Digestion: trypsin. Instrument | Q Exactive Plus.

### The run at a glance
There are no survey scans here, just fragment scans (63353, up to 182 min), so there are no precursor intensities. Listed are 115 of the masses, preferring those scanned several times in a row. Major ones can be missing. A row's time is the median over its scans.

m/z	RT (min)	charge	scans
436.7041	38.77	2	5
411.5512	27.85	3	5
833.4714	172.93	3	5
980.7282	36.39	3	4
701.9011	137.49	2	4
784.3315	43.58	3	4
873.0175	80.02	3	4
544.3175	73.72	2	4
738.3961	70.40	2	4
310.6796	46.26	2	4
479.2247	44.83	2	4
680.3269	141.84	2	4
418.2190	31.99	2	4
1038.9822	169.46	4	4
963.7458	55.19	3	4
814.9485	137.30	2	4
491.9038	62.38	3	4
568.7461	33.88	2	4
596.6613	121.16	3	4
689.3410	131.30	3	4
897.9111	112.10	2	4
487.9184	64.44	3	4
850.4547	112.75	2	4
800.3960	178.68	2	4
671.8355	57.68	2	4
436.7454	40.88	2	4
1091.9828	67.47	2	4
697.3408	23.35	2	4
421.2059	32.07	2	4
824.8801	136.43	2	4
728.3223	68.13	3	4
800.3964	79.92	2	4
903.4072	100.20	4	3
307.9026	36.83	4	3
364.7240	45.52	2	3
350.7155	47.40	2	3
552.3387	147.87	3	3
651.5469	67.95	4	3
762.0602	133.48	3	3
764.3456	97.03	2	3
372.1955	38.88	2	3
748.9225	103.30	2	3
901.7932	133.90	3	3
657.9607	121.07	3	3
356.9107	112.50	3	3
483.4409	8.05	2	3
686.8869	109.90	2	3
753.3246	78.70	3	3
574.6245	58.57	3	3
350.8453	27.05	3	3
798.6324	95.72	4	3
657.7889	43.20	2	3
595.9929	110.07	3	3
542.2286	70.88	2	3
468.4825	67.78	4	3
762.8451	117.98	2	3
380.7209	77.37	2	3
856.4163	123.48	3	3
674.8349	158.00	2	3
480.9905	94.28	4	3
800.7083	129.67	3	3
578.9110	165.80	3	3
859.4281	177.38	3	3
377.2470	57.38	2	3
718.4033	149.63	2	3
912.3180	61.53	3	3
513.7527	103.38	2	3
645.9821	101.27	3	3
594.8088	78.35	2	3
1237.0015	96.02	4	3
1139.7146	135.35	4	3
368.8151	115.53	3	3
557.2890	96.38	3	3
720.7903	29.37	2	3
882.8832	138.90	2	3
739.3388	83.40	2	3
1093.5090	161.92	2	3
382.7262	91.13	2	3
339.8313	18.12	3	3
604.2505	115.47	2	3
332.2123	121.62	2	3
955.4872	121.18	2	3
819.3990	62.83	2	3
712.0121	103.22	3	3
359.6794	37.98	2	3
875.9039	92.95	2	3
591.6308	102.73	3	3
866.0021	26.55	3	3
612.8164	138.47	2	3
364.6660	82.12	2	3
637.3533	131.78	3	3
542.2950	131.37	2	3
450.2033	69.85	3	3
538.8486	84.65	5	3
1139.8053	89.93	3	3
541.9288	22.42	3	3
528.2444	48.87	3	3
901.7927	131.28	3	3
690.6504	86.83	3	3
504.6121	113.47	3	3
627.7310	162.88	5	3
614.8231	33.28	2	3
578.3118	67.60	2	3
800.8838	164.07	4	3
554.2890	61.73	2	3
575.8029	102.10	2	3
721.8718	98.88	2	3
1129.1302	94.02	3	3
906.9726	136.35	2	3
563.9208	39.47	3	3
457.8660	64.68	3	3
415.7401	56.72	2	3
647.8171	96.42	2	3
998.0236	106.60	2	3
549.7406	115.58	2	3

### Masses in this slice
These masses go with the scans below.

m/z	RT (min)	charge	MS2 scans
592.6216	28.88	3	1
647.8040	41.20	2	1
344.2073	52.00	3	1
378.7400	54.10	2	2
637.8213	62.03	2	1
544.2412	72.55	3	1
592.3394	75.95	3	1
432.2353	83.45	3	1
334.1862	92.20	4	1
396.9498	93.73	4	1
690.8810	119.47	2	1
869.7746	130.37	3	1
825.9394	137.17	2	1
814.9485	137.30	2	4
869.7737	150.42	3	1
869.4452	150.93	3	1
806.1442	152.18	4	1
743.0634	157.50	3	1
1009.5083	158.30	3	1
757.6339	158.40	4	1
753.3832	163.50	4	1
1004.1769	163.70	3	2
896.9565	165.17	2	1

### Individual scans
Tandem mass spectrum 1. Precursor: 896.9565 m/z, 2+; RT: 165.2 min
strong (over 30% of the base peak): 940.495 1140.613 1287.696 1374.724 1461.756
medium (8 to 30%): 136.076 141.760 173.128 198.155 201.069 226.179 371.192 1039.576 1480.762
Proposed sequence: MSLSSFTVNRPFLFF
Estimated probability: 99%
Peak annotations: 201.07 = b2-H2O; 940.50 = y7; 1039.58 = y8; 1140.61 = y9; 1287.70 = y10; 1374.72 = y11; 1461.76 = y12; 1480.76 = b13

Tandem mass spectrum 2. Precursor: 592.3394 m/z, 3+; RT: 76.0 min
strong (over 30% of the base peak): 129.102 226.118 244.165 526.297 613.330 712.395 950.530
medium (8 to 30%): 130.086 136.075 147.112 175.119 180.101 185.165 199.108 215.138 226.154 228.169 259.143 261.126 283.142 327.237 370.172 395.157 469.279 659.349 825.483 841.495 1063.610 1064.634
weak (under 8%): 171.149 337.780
Proposed sequence: VKVPQPETAIVSGPQPK
Estimated probability: 99%
Peak annotations: 129.10 = y1-H2O; 130.09 = y1-NH3; 147.11 = y1; 226.12 = internal PQ; 226.15 = y2-H2O; 228.17 = b2; 244.17 = y2; 283.14 = internal GPQ; 327.24 = b3; 370.17 = internal SGPQ; 469.28 = y4; 526.30 = y5; 613.33 = y6; 712.40 = y7; 825.48 = y8; 950.53 = b9; 1063.61 = b10

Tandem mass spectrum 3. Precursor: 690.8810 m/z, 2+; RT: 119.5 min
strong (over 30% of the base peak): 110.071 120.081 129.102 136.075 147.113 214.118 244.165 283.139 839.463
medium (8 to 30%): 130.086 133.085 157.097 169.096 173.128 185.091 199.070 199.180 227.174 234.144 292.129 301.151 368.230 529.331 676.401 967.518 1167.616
Proposed sequence: VNSLQYFATLPK
Estimated probability: 99%
Peak annotations: 120.08 = imm F; 129.10 = y1-H2O; 130.09 = y1-NH3; 136.08 = imm Y; 147.11 = y1; 214.12 = b2; 244.17 = y2; 283.14 = b3-H2O; 292.13 = internal QY; 301.15 = b3; 529.33 = y5; 676.40 = y6; 839.46 = y7; 967.52 = y8

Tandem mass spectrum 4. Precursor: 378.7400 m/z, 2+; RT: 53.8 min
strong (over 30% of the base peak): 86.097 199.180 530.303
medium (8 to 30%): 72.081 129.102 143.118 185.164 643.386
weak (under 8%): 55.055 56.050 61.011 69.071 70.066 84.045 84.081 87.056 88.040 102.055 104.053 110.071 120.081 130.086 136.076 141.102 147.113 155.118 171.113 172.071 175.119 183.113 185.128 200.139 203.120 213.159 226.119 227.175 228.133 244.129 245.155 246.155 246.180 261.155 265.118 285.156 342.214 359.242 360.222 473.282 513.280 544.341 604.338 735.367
Proposed sequence: LIGNLAR
Estimated probability: 99%
Peak annotations: 86.10 = imm L/I; 87.06 = imm N; 143.12 = internal IG-CO; 171.11 = internal IG; 172.07 = internal GN; 175.12 = y1; 185.13 = internal LA; 199.18 = a2; 200.14 = internal NL-CO; 227.18 = b2; 228.13 = internal NL; 246.16 = y2; 285.16 = internal IGN; 342.21 = y3-NH3; 359.24 = y3; 473.28 = y4; 513.28 = y5-NH3; 530.30 = y5; 643.39 = y6

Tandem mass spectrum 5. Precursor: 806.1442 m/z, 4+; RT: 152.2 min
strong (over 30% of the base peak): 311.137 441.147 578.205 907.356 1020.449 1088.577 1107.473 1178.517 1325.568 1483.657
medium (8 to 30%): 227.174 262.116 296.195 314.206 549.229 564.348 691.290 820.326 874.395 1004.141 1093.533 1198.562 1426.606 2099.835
Proposed sequence: VITAFNDGLNHLDSLKGTFASLSELHC[+47.9847]DR
Estimated probability: 40%
Could also be: none of these 60%
Peak annotations: 296.20 = b3-H2O; 314.21 = b3; 441.15 = y3; 578.21 = y4; 691.29 = y5; 820.33 = y6; 907.36 = y7; 1020.45 = y8; 1107.47 = y9; 1178.52 = y10; 1325.57 = y11; 1426.61 = y12; 1483.66 = y13

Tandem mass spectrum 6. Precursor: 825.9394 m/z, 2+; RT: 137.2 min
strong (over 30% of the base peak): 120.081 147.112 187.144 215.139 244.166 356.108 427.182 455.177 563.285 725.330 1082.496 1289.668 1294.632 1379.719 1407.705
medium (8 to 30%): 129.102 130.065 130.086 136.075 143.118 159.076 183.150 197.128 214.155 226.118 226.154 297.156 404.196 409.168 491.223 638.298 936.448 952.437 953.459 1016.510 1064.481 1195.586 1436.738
Proposed sequence: TLFPSQIEELNLPK with a sodium ion in place of a proton (+21.982 Da); the site is not settled
Estimated probability: 40%
Could also be: none of these 60%
Peak annotations: 120.08 = imm F; 129.10 = y1-H2O; 130.09 = y1-NH3; 147.11 = y1; 187.14 = a2; 197.13 = b2-H2O; 215.14 = b2; 226.15 = y2-H2O; 244.17 = y2; 1289.67 = y11; 1294.63 = b11; 1379.72 = a12; 1407.71 = b12; 1436.74 = y12

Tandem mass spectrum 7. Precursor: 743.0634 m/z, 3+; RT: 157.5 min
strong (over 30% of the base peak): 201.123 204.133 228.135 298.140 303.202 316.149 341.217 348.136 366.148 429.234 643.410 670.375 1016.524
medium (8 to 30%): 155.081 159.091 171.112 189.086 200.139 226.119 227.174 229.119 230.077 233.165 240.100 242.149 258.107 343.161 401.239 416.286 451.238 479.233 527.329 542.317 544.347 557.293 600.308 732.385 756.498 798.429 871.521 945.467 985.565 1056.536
Proposed sequence: ISDILQQESDLNDIVQLVGK
Estimated probability: 99%
Peak annotations: 200.14 = internal LN-CO; 201.12 = b2; 204.13 = y2; 227.17 = internal IL; 228.14 = internal LN; 229.12 = internal DI; 230.08 = internal ND; 242.15 = internal LQ; 258.11 = internal QE; 298.14 = b3-H2O; 303.20 = y3; 316.15 = b3; 341.22 = internal IVQ; 343.16 = internal DLN; 401.24 = a4; 416.29 = y4; 429.23 = b4; 542.32 = b5; 544.35 = y5; 643.41 = y6; 670.38 = b6; 756.50 = y7; 798.43 = b7; 871.52 = y8; 985.57 = y9

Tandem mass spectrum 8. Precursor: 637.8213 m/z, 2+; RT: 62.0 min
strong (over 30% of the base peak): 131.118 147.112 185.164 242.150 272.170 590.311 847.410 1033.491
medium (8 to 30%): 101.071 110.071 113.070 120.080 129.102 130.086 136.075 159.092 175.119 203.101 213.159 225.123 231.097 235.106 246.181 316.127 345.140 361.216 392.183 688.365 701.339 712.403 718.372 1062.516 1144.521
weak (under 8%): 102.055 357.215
Proposed sequence: LQWEQSEQVK
Estimated probability: 99%
Peak annotations: 101.07 = imm Q; 102.06 = imm E; 129.10 = y1-H2O; 130.09 = y1-NH3; 147.11 = y1; 159.09 = imm W; 225.12 = b2-NH3; 242.15 = b2; 246.18 = y2; 316.13 = internal WE; 345.14 = internal EQS; 357.22 = y3-NH3; 590.31 = y5; 701.34 = y6-NH3; 718.37 = y6; 847.41 = y7; 1033.49 = y8; 1144.52 = y9-NH3

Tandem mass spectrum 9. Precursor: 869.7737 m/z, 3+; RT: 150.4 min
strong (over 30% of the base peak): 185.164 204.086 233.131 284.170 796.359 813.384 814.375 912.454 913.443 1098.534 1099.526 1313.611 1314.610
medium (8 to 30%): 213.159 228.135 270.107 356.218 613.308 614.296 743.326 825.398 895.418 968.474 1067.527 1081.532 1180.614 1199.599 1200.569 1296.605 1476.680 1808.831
Proposed sequence: VLGPDSAANLELINTWVAENTN[+0.9840]HK
Estimated probability: 40%
Could also be: VLGPDSAANLELIN[+0.9840]TWVAENTNHK 30%; VLGPDSAANLELINTWVAEN[+0.9840]TNHK 15%; VLGPDSAAN[+0.9840]LELINTWVAENTNHK 5%
Peak annotations for the first candidate: 185.16 = a2; 213.16 = b2; 228.14 = internal NL; 270.11 = internal GPD; 284.17 = y2; 356.22 = internal LEL; 614.30 = y5; 743.33 = y6; 796.36 = y7-H2O; 814.38 = y7; 825.40 = b9; 895.42 = y8-H2O; 913.44 = y8; 1067.53 = b11; 1099.53 = y9; 1180.61 = b12; 1200.57 = y10; 1296.61 = y11-H2O; 1314.61 = y11

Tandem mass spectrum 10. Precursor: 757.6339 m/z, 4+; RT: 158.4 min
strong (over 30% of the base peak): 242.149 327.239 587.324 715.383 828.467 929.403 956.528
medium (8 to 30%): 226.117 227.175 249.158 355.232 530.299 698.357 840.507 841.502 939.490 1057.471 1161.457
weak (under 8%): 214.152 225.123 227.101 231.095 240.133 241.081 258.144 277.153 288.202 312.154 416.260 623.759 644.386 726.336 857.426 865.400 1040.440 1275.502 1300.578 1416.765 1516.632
Proposed sequence: LAGLPEDLFC[+57.0215]HM[+15.9949]DILESLQLQGNQLR with an M+1 precursor
Estimated probability: 80%
Could also be: LAGLPEDLFC[+57.0215]H[+15.9949]MDILESLQLQGNQLR with an M+1 precursor 10%; none of these 10%
Peak annotations for the first candidate: 214.15 = a3; 227.10 = internal PE; 227.18 = internal IL; 242.15 = b3; 288.20 = y2; 327.24 = a4; 355.23 = b4; 416.26 = y3; 530.30 = y4; 587.32 = y5; 698.36 = y6-NH3; 715.38 = y6; 828.47 = y7; 939.49 = y8-NH3; 956.53 = y8

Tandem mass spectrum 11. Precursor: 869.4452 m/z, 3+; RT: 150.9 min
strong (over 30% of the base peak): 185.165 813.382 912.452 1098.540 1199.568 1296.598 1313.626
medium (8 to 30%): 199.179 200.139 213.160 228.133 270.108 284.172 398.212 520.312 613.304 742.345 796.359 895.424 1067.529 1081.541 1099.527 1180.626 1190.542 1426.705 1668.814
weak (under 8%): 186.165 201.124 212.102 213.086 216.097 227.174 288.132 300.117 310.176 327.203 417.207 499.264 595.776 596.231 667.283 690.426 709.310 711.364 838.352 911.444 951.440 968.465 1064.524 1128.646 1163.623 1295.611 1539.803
Proposed sequence: VLGPDSAANLELINTWVAENTNHK
Estimated probability: 99%
Peak annotations: 185.17 = a2; 199.18 = internal LI-CO; 200.14 = internal NL-CO; 213.09 = internal PD; 213.16 = b2; 216.10 = internal NT; 227.17 = internal LI; 228.13 = internal NL; 270.11 = internal GPD; 284.17 = y2; 288.13 = internal TW; 300.12 = internal PDS; 398.21 = y3; 499.26 = y4; 613.30 = y5; 711.36 = b8; 742.35 = y6; 796.36 = y7-NH3; 813.38 = y7; 895.42 = y8-NH3; 912.45 = y8; 1067.53 = b11; 1098.54 = y9; 1180.63 = b12; 1199.57 = y10; 1295.61 = y11-H2O; 1296.60 = y11-NH3; 1313.63 = y11; 1426.71 = y12; 1539.80 = y13; 1668.81 = y14

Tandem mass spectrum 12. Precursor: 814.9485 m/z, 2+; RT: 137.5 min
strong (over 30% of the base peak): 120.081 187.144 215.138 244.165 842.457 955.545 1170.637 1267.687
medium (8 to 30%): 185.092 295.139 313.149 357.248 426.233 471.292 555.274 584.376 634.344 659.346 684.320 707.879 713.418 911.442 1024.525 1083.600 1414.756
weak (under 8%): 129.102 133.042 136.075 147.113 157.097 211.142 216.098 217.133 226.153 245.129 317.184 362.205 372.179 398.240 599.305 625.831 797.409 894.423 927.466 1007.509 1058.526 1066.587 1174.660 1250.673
Proposed sequence: TLFPSQIEELNLPK
Estimated probability: 99%
Peak annotations: 120.08 = imm F; 129.10 = y1-H2O; 147.11 = y1; 157.10 = internal PS-CO; 185.09 = internal PS; 187.14 = a2; 211.14 = internal LP; 215.14 = b2; 216.10 = internal SQ; 217.13 = internal FP-CO; 226.15 = y2-H2O; 244.17 = y2; 245.13 = internal FP; 295.14 = internal PSQ-H2O; 313.15 = internal PSQ; 357.25 = y3; 362.21 = b3; 426.23 = internal PSQI; 471.29 = y4; 555.27 = internal PSQIE; 584.38 = y5; 625.83 = y11-NH3++; 634.34 = y11++; 684.32 = internal PSQIEE; 707.88 = y12++; 713.42 = y6; 842.46 = y7; 955.55 = y8; 1083.60 = y9; 1170.64 = y10; 1267.69 = y11; 1414.76 = y12

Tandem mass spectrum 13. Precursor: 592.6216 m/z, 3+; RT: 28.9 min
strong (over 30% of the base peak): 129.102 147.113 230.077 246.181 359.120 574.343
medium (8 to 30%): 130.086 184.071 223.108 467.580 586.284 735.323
Proposed sequence: NDEVKNDEVKNDEVK with an M+1 precursor
Estimated probability: 90%
Peak annotations: 129.10 = y1-H2O; 130.09 = y1-NH3; 147.11 = y1; 230.08 = b2; 246.18 = y2; 359.12 = b3; 586.28 = b5

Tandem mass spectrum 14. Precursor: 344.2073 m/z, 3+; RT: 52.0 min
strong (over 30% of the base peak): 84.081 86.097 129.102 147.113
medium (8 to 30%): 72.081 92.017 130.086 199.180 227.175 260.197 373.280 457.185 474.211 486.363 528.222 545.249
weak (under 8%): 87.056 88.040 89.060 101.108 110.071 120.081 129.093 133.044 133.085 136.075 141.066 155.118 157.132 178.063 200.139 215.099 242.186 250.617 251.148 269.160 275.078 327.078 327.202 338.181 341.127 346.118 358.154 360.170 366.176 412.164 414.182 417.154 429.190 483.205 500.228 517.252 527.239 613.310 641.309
Proposed sequence: KAC[+57.0215]NALLLK
Estimated probability: 99%
Peak annotations: 84.08 = imm K-NH3; 86.10 = imm L/I; 87.06 = imm N; 101.11 = a1; 129.10 = y1-H2O; 130.09 = y1-NH3; 133.04 = imm C(cam); 147.11 = y1; 199.18 = internal LL-CO; 200.14 = b2; 227.18 = internal LL; 242.19 = y2-H2O; 260.20 = y2; 275.08 = internal C[+57.0215]N; 346.12 = internal AC[+57.0215]N; 360.17 = b3; 373.28 = y3; 417.15 = internal AC[+57.0215]NA; 457.19 = b4-NH3; 474.21 = b4; 486.36 = y4; 517.25 = a5; 527.24 = b5-H2O; 528.22 = b5-NH3; 545.25 = b5; 641.31 = b6-NH3

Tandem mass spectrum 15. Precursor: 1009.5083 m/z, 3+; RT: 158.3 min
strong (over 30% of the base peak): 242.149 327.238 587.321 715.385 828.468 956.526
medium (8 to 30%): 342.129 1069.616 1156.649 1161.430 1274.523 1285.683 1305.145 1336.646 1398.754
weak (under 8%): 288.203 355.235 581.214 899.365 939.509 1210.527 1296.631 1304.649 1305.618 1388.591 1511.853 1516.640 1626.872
Proposed sequence: LAGLPEDLFC[+57.0215]HM[+15.9949]DILESLQLQGNQLR
Estimated probability: 99%
Peak annotations: 242.15 = b3; 288.20 = y2; 327.24 = a4; 342.13 = internal PED; 355.24 = b4; 587.32 = y5; 715.39 = y6; 828.47 = y7; 939.51 = y8-NH3; 956.53 = b9; 1069.62 = y9; 1156.65 = y10; 1285.68 = y11; 1304.65 = y22-CH4SO++; 1336.65 = y22++; 1398.75 = y12; 1511.85 = y13; 1626.87 = y14

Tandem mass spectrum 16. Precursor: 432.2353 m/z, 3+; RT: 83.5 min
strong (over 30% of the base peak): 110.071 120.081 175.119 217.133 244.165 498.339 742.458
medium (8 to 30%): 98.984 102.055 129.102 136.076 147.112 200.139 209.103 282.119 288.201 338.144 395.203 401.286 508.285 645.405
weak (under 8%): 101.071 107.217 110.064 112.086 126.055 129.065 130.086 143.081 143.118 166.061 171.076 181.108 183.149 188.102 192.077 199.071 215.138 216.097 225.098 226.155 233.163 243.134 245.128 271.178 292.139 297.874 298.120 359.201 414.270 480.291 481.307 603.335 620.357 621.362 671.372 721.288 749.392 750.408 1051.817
Proposed sequence: NTEAHPFPILR
Estimated probability: 99%
Peak annotations: 102.06 = imm E; 110.07 = imm H; 112.09 = imm R-NH3; 120.08 = imm F; 175.12 = y1; 181.11 = internal AH-CO; 188.10 = a2; 199.07 = b2-NH3; 209.10 = internal AH; 216.10 = b2; 217.13 = internal PF-CO; 245.13 = internal PF; 271.18 = y2-NH3; 288.20 = y2; 338.14 = internal EAH; 401.29 = y3; 481.31 = y4-NH3; 498.34 = y4; 645.41 = y5; 742.46 = y6

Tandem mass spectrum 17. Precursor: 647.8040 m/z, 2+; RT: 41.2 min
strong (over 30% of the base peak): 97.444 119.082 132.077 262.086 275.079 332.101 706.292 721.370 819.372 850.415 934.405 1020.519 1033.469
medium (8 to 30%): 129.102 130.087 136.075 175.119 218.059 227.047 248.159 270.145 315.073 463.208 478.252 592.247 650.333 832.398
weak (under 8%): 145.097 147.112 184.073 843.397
Proposed sequence: NC[+57.0215]GLEAATTETK
Estimated probability: 99%
Peak annotations: 129.10 = y1-H2O; 130.09 = y1-NH3; 147.11 = y1; 248.16 = y2; 275.08 = b2; 315.07 = b3-NH3; 332.10 = b3; 478.25 = y4; 650.33 = y6; 721.37 = y7; 832.40 = y8-H2O; 850.42 = y8; 1020.52 = y10

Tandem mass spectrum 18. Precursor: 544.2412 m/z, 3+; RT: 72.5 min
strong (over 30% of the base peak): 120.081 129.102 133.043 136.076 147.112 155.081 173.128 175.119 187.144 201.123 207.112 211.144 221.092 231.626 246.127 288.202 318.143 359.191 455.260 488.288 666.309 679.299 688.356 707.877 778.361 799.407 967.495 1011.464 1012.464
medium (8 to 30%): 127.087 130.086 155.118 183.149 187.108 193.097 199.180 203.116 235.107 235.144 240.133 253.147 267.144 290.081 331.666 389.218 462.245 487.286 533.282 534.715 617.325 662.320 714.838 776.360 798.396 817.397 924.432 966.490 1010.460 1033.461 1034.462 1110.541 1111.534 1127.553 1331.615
Proposed sequence: C[+57.0215]LSFEC[+57.0215]PENYRR
Estimated probability: 45%
Could also be: none of these 55%
Peak annotations: 120.08 = imm F; 133.04 = a1; 136.08 = imm Y; 175.12 = y1; 246.13 = a2; 679.30 = y10++; 817.40 = y6-NH3

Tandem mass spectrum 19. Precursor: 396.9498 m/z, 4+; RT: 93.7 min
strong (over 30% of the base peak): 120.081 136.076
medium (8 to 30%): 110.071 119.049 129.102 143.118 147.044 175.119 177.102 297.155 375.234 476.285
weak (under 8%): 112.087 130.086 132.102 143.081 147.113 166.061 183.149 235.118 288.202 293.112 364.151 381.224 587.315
Proposed sequence: no reliable match

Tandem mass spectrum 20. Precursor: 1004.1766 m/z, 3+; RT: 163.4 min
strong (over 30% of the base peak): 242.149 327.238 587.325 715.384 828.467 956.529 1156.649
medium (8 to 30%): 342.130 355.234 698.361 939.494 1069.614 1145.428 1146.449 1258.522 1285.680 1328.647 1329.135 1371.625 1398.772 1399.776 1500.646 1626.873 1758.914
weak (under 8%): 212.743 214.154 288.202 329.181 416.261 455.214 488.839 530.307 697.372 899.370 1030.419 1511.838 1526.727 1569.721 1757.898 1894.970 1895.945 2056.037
Against scan 15, this peptide measures about 16.00 Da lighter. Recurring here: that scan's y6, y7, y9, y10, y11, y12, y13 and y14. Moved by the same mass, divided by the ion's charge: that scan's y22++ to 1328.65.
Proposed sequence: LAGLPEDLFC[+57.0215]HMDILESLQLQGNQLR
Estimated probability: 99%
Peak annotations: 214.15 = a3; 242.15 = b3; 288.20 = y2; 327.24 = a4; 329.18 = internal SLQ; 342.13 = internal PED; 355.23 = b4; 416.26 = y3; 455.21 = internal LPED; 530.31 = y4; 587.33 = y5; 698.36 = y6-NH3; 715.38 = y6; 828.47 = y7; 939.49 = y8-NH3; 956.53 = y8; 1069.61 = y9; 1156.65 = y10; 1285.68 = y11; 1328.65 = y22++; 1398.77 = y12; 1399.78 = y12 isotope; 1511.84 = y13; 1626.87 = y14; 1757.90 = y15; 1758.91 = y15 isotope; 1894.97 = y16

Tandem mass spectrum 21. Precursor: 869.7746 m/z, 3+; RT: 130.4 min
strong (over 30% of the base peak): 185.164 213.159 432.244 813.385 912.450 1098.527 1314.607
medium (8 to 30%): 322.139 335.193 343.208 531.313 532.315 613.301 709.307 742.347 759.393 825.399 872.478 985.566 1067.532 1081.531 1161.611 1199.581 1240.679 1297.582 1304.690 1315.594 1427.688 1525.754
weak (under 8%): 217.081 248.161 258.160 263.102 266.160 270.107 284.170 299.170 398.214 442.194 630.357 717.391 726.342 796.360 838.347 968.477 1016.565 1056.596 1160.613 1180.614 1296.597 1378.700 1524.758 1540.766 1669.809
Compared with scan 11, the neutral mass is about 0.99 Da heavier. Recurring here: scan 11's y2, y3, y5, y6, y7, y8, y9 and y10. Shifted by that mass: that scan's y11 to 1314.61, y12 to 1427.69, y13 to 1540.77, y14 to 1669.81.
Proposed sequence: VLGPDSAANLELIN[+0.9840]TWVAENTNHK
Estimated probability: 99%
Peak annotations: 185.16 = a2; 213.16 = b2; 217.08 = internal N[+0.9840]T; 266.16 = y2-H2O; 270.11 = internal GPD; 284.17 = y2; 299.17 = internal ANL; 398.21 = y3; 442.19 = internal PDSAA; 613.30 = y5; 742.35 = y6; 796.36 = y7-NH3; 813.39 = y7; 825.40 = b9; 912.45 = y8; 1067.53 = b11; 1098.53 = y9; 1180.61 = b12; 1199.58 = y10; 1296.60 = y11-H2O; 1297.58 = y11-NH3; 1314.61 = y11; 1427.69 = y12; 1540.77 = y13; 1669.81 = y14

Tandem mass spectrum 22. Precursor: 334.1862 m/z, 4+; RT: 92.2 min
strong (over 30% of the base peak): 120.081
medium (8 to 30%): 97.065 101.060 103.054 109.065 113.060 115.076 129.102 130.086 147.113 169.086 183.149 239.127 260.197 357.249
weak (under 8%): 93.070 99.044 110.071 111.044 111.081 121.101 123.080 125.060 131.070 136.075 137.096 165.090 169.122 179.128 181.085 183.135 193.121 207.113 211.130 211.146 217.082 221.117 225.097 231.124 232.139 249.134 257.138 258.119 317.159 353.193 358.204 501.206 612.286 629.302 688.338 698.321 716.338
Proposed sequence: KHSEFISFPIK with an M+1 precursor
Estimated probability: 90%
Peak annotations: 110.07 = imm H; 120.08 = imm F; 129.10 = y1-H2O; 130.09 = y1-NH3; 147.11 = y1; 179.13 = y3++; 183.15 = internal PI-CO; 211.15 = internal PI; 217.08 = internal SE; 225.10 = internal HS; 249.13 = b2-NH3; 260.20 = y2; 353.19 = b3; 357.25 = y3; 501.21 = internal HSEF; 629.30 = b5

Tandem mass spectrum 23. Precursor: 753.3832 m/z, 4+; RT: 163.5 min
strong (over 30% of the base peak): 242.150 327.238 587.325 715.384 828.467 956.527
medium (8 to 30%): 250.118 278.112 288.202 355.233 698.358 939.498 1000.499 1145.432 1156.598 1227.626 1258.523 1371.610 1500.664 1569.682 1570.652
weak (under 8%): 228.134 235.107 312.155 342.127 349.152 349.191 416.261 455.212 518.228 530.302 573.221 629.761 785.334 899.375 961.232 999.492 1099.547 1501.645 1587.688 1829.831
Same neutral mass as scan 20, at another charge and at about the same time. The peaks in common include that scan's b3, b4, y2, y3, y4, y5, y6 and y7.
Proposed sequence: LAGLPEDLFC[+57.0215]HMDILESLQLQGNQLR
Estimated probability: 90%
Peak annotations: 242.15 = b3; 288.20 = y2; 327.24 = a4; 342.13 = internal PED; 355.23 = b4; 416.26 = y3; 455.21 = internal LPED; 530.30 = y4; 587.33 = y5; 698.36 = y6-NH3; 715.38 = y6; 828.47 = y7; 939.50 = y8-NH3

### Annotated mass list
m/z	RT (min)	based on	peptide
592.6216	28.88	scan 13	NDEVKNDEVKNDEVK with an M+1 precursor
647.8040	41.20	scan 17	NC[+57.0215]GLEAATTETK
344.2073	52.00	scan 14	KAC[+57.0215]NALLLK
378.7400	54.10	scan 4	LIGNLAR
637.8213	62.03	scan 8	LQWEQSEQVK
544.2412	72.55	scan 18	C[+57.0215]LSFEC[+57.0215]PENYRR (only a guess)
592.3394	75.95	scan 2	VKVPQPETAIVSGPQPK
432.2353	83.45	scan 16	NTEAHPFPILR
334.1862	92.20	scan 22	KHSEFISFPIK with an M+1 precursor
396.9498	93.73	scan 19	no label
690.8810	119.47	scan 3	VNSLQYFATLPK
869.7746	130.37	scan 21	VLGPDSAANLELIN[+0.9840]TWVAENTNHK
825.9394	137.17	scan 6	TLFPSQIEELNLPK with a sodium ion in place of a proton (+21.982 Da); the site is not settled (only a guess)
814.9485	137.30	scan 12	TLFPSQIEELNLPK
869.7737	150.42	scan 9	VLGPDSAANLELINTWVAENTN[+0.9840]HK (site uncertain)
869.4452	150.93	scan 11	VLGPDSAANLELINTWVAENTNHK
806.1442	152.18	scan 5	VITAFNDGLNHLDSLKGTFASLSELHC[+47.9847]DR (only a guess)
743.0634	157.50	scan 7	ISDILQQESDLNDIVQLVGK
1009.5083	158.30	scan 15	LAGLPEDLFC[+57.0215]HM[+15.9949]DILESLQLQGNQLR
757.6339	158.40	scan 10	LAGLPEDLFC[+57.0215]HM[+15.9949]DILESLQLQGNQLR with an M+1 precursor (site uncertain)
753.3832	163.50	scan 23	LAGLPEDLFC[+57.0215]HMDILESLQLQGNQLR
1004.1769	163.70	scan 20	LAGLPEDLFC[+57.0215]HMDILESLQLQGNQLR
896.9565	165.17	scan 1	MSLSSFTVNRPFLFF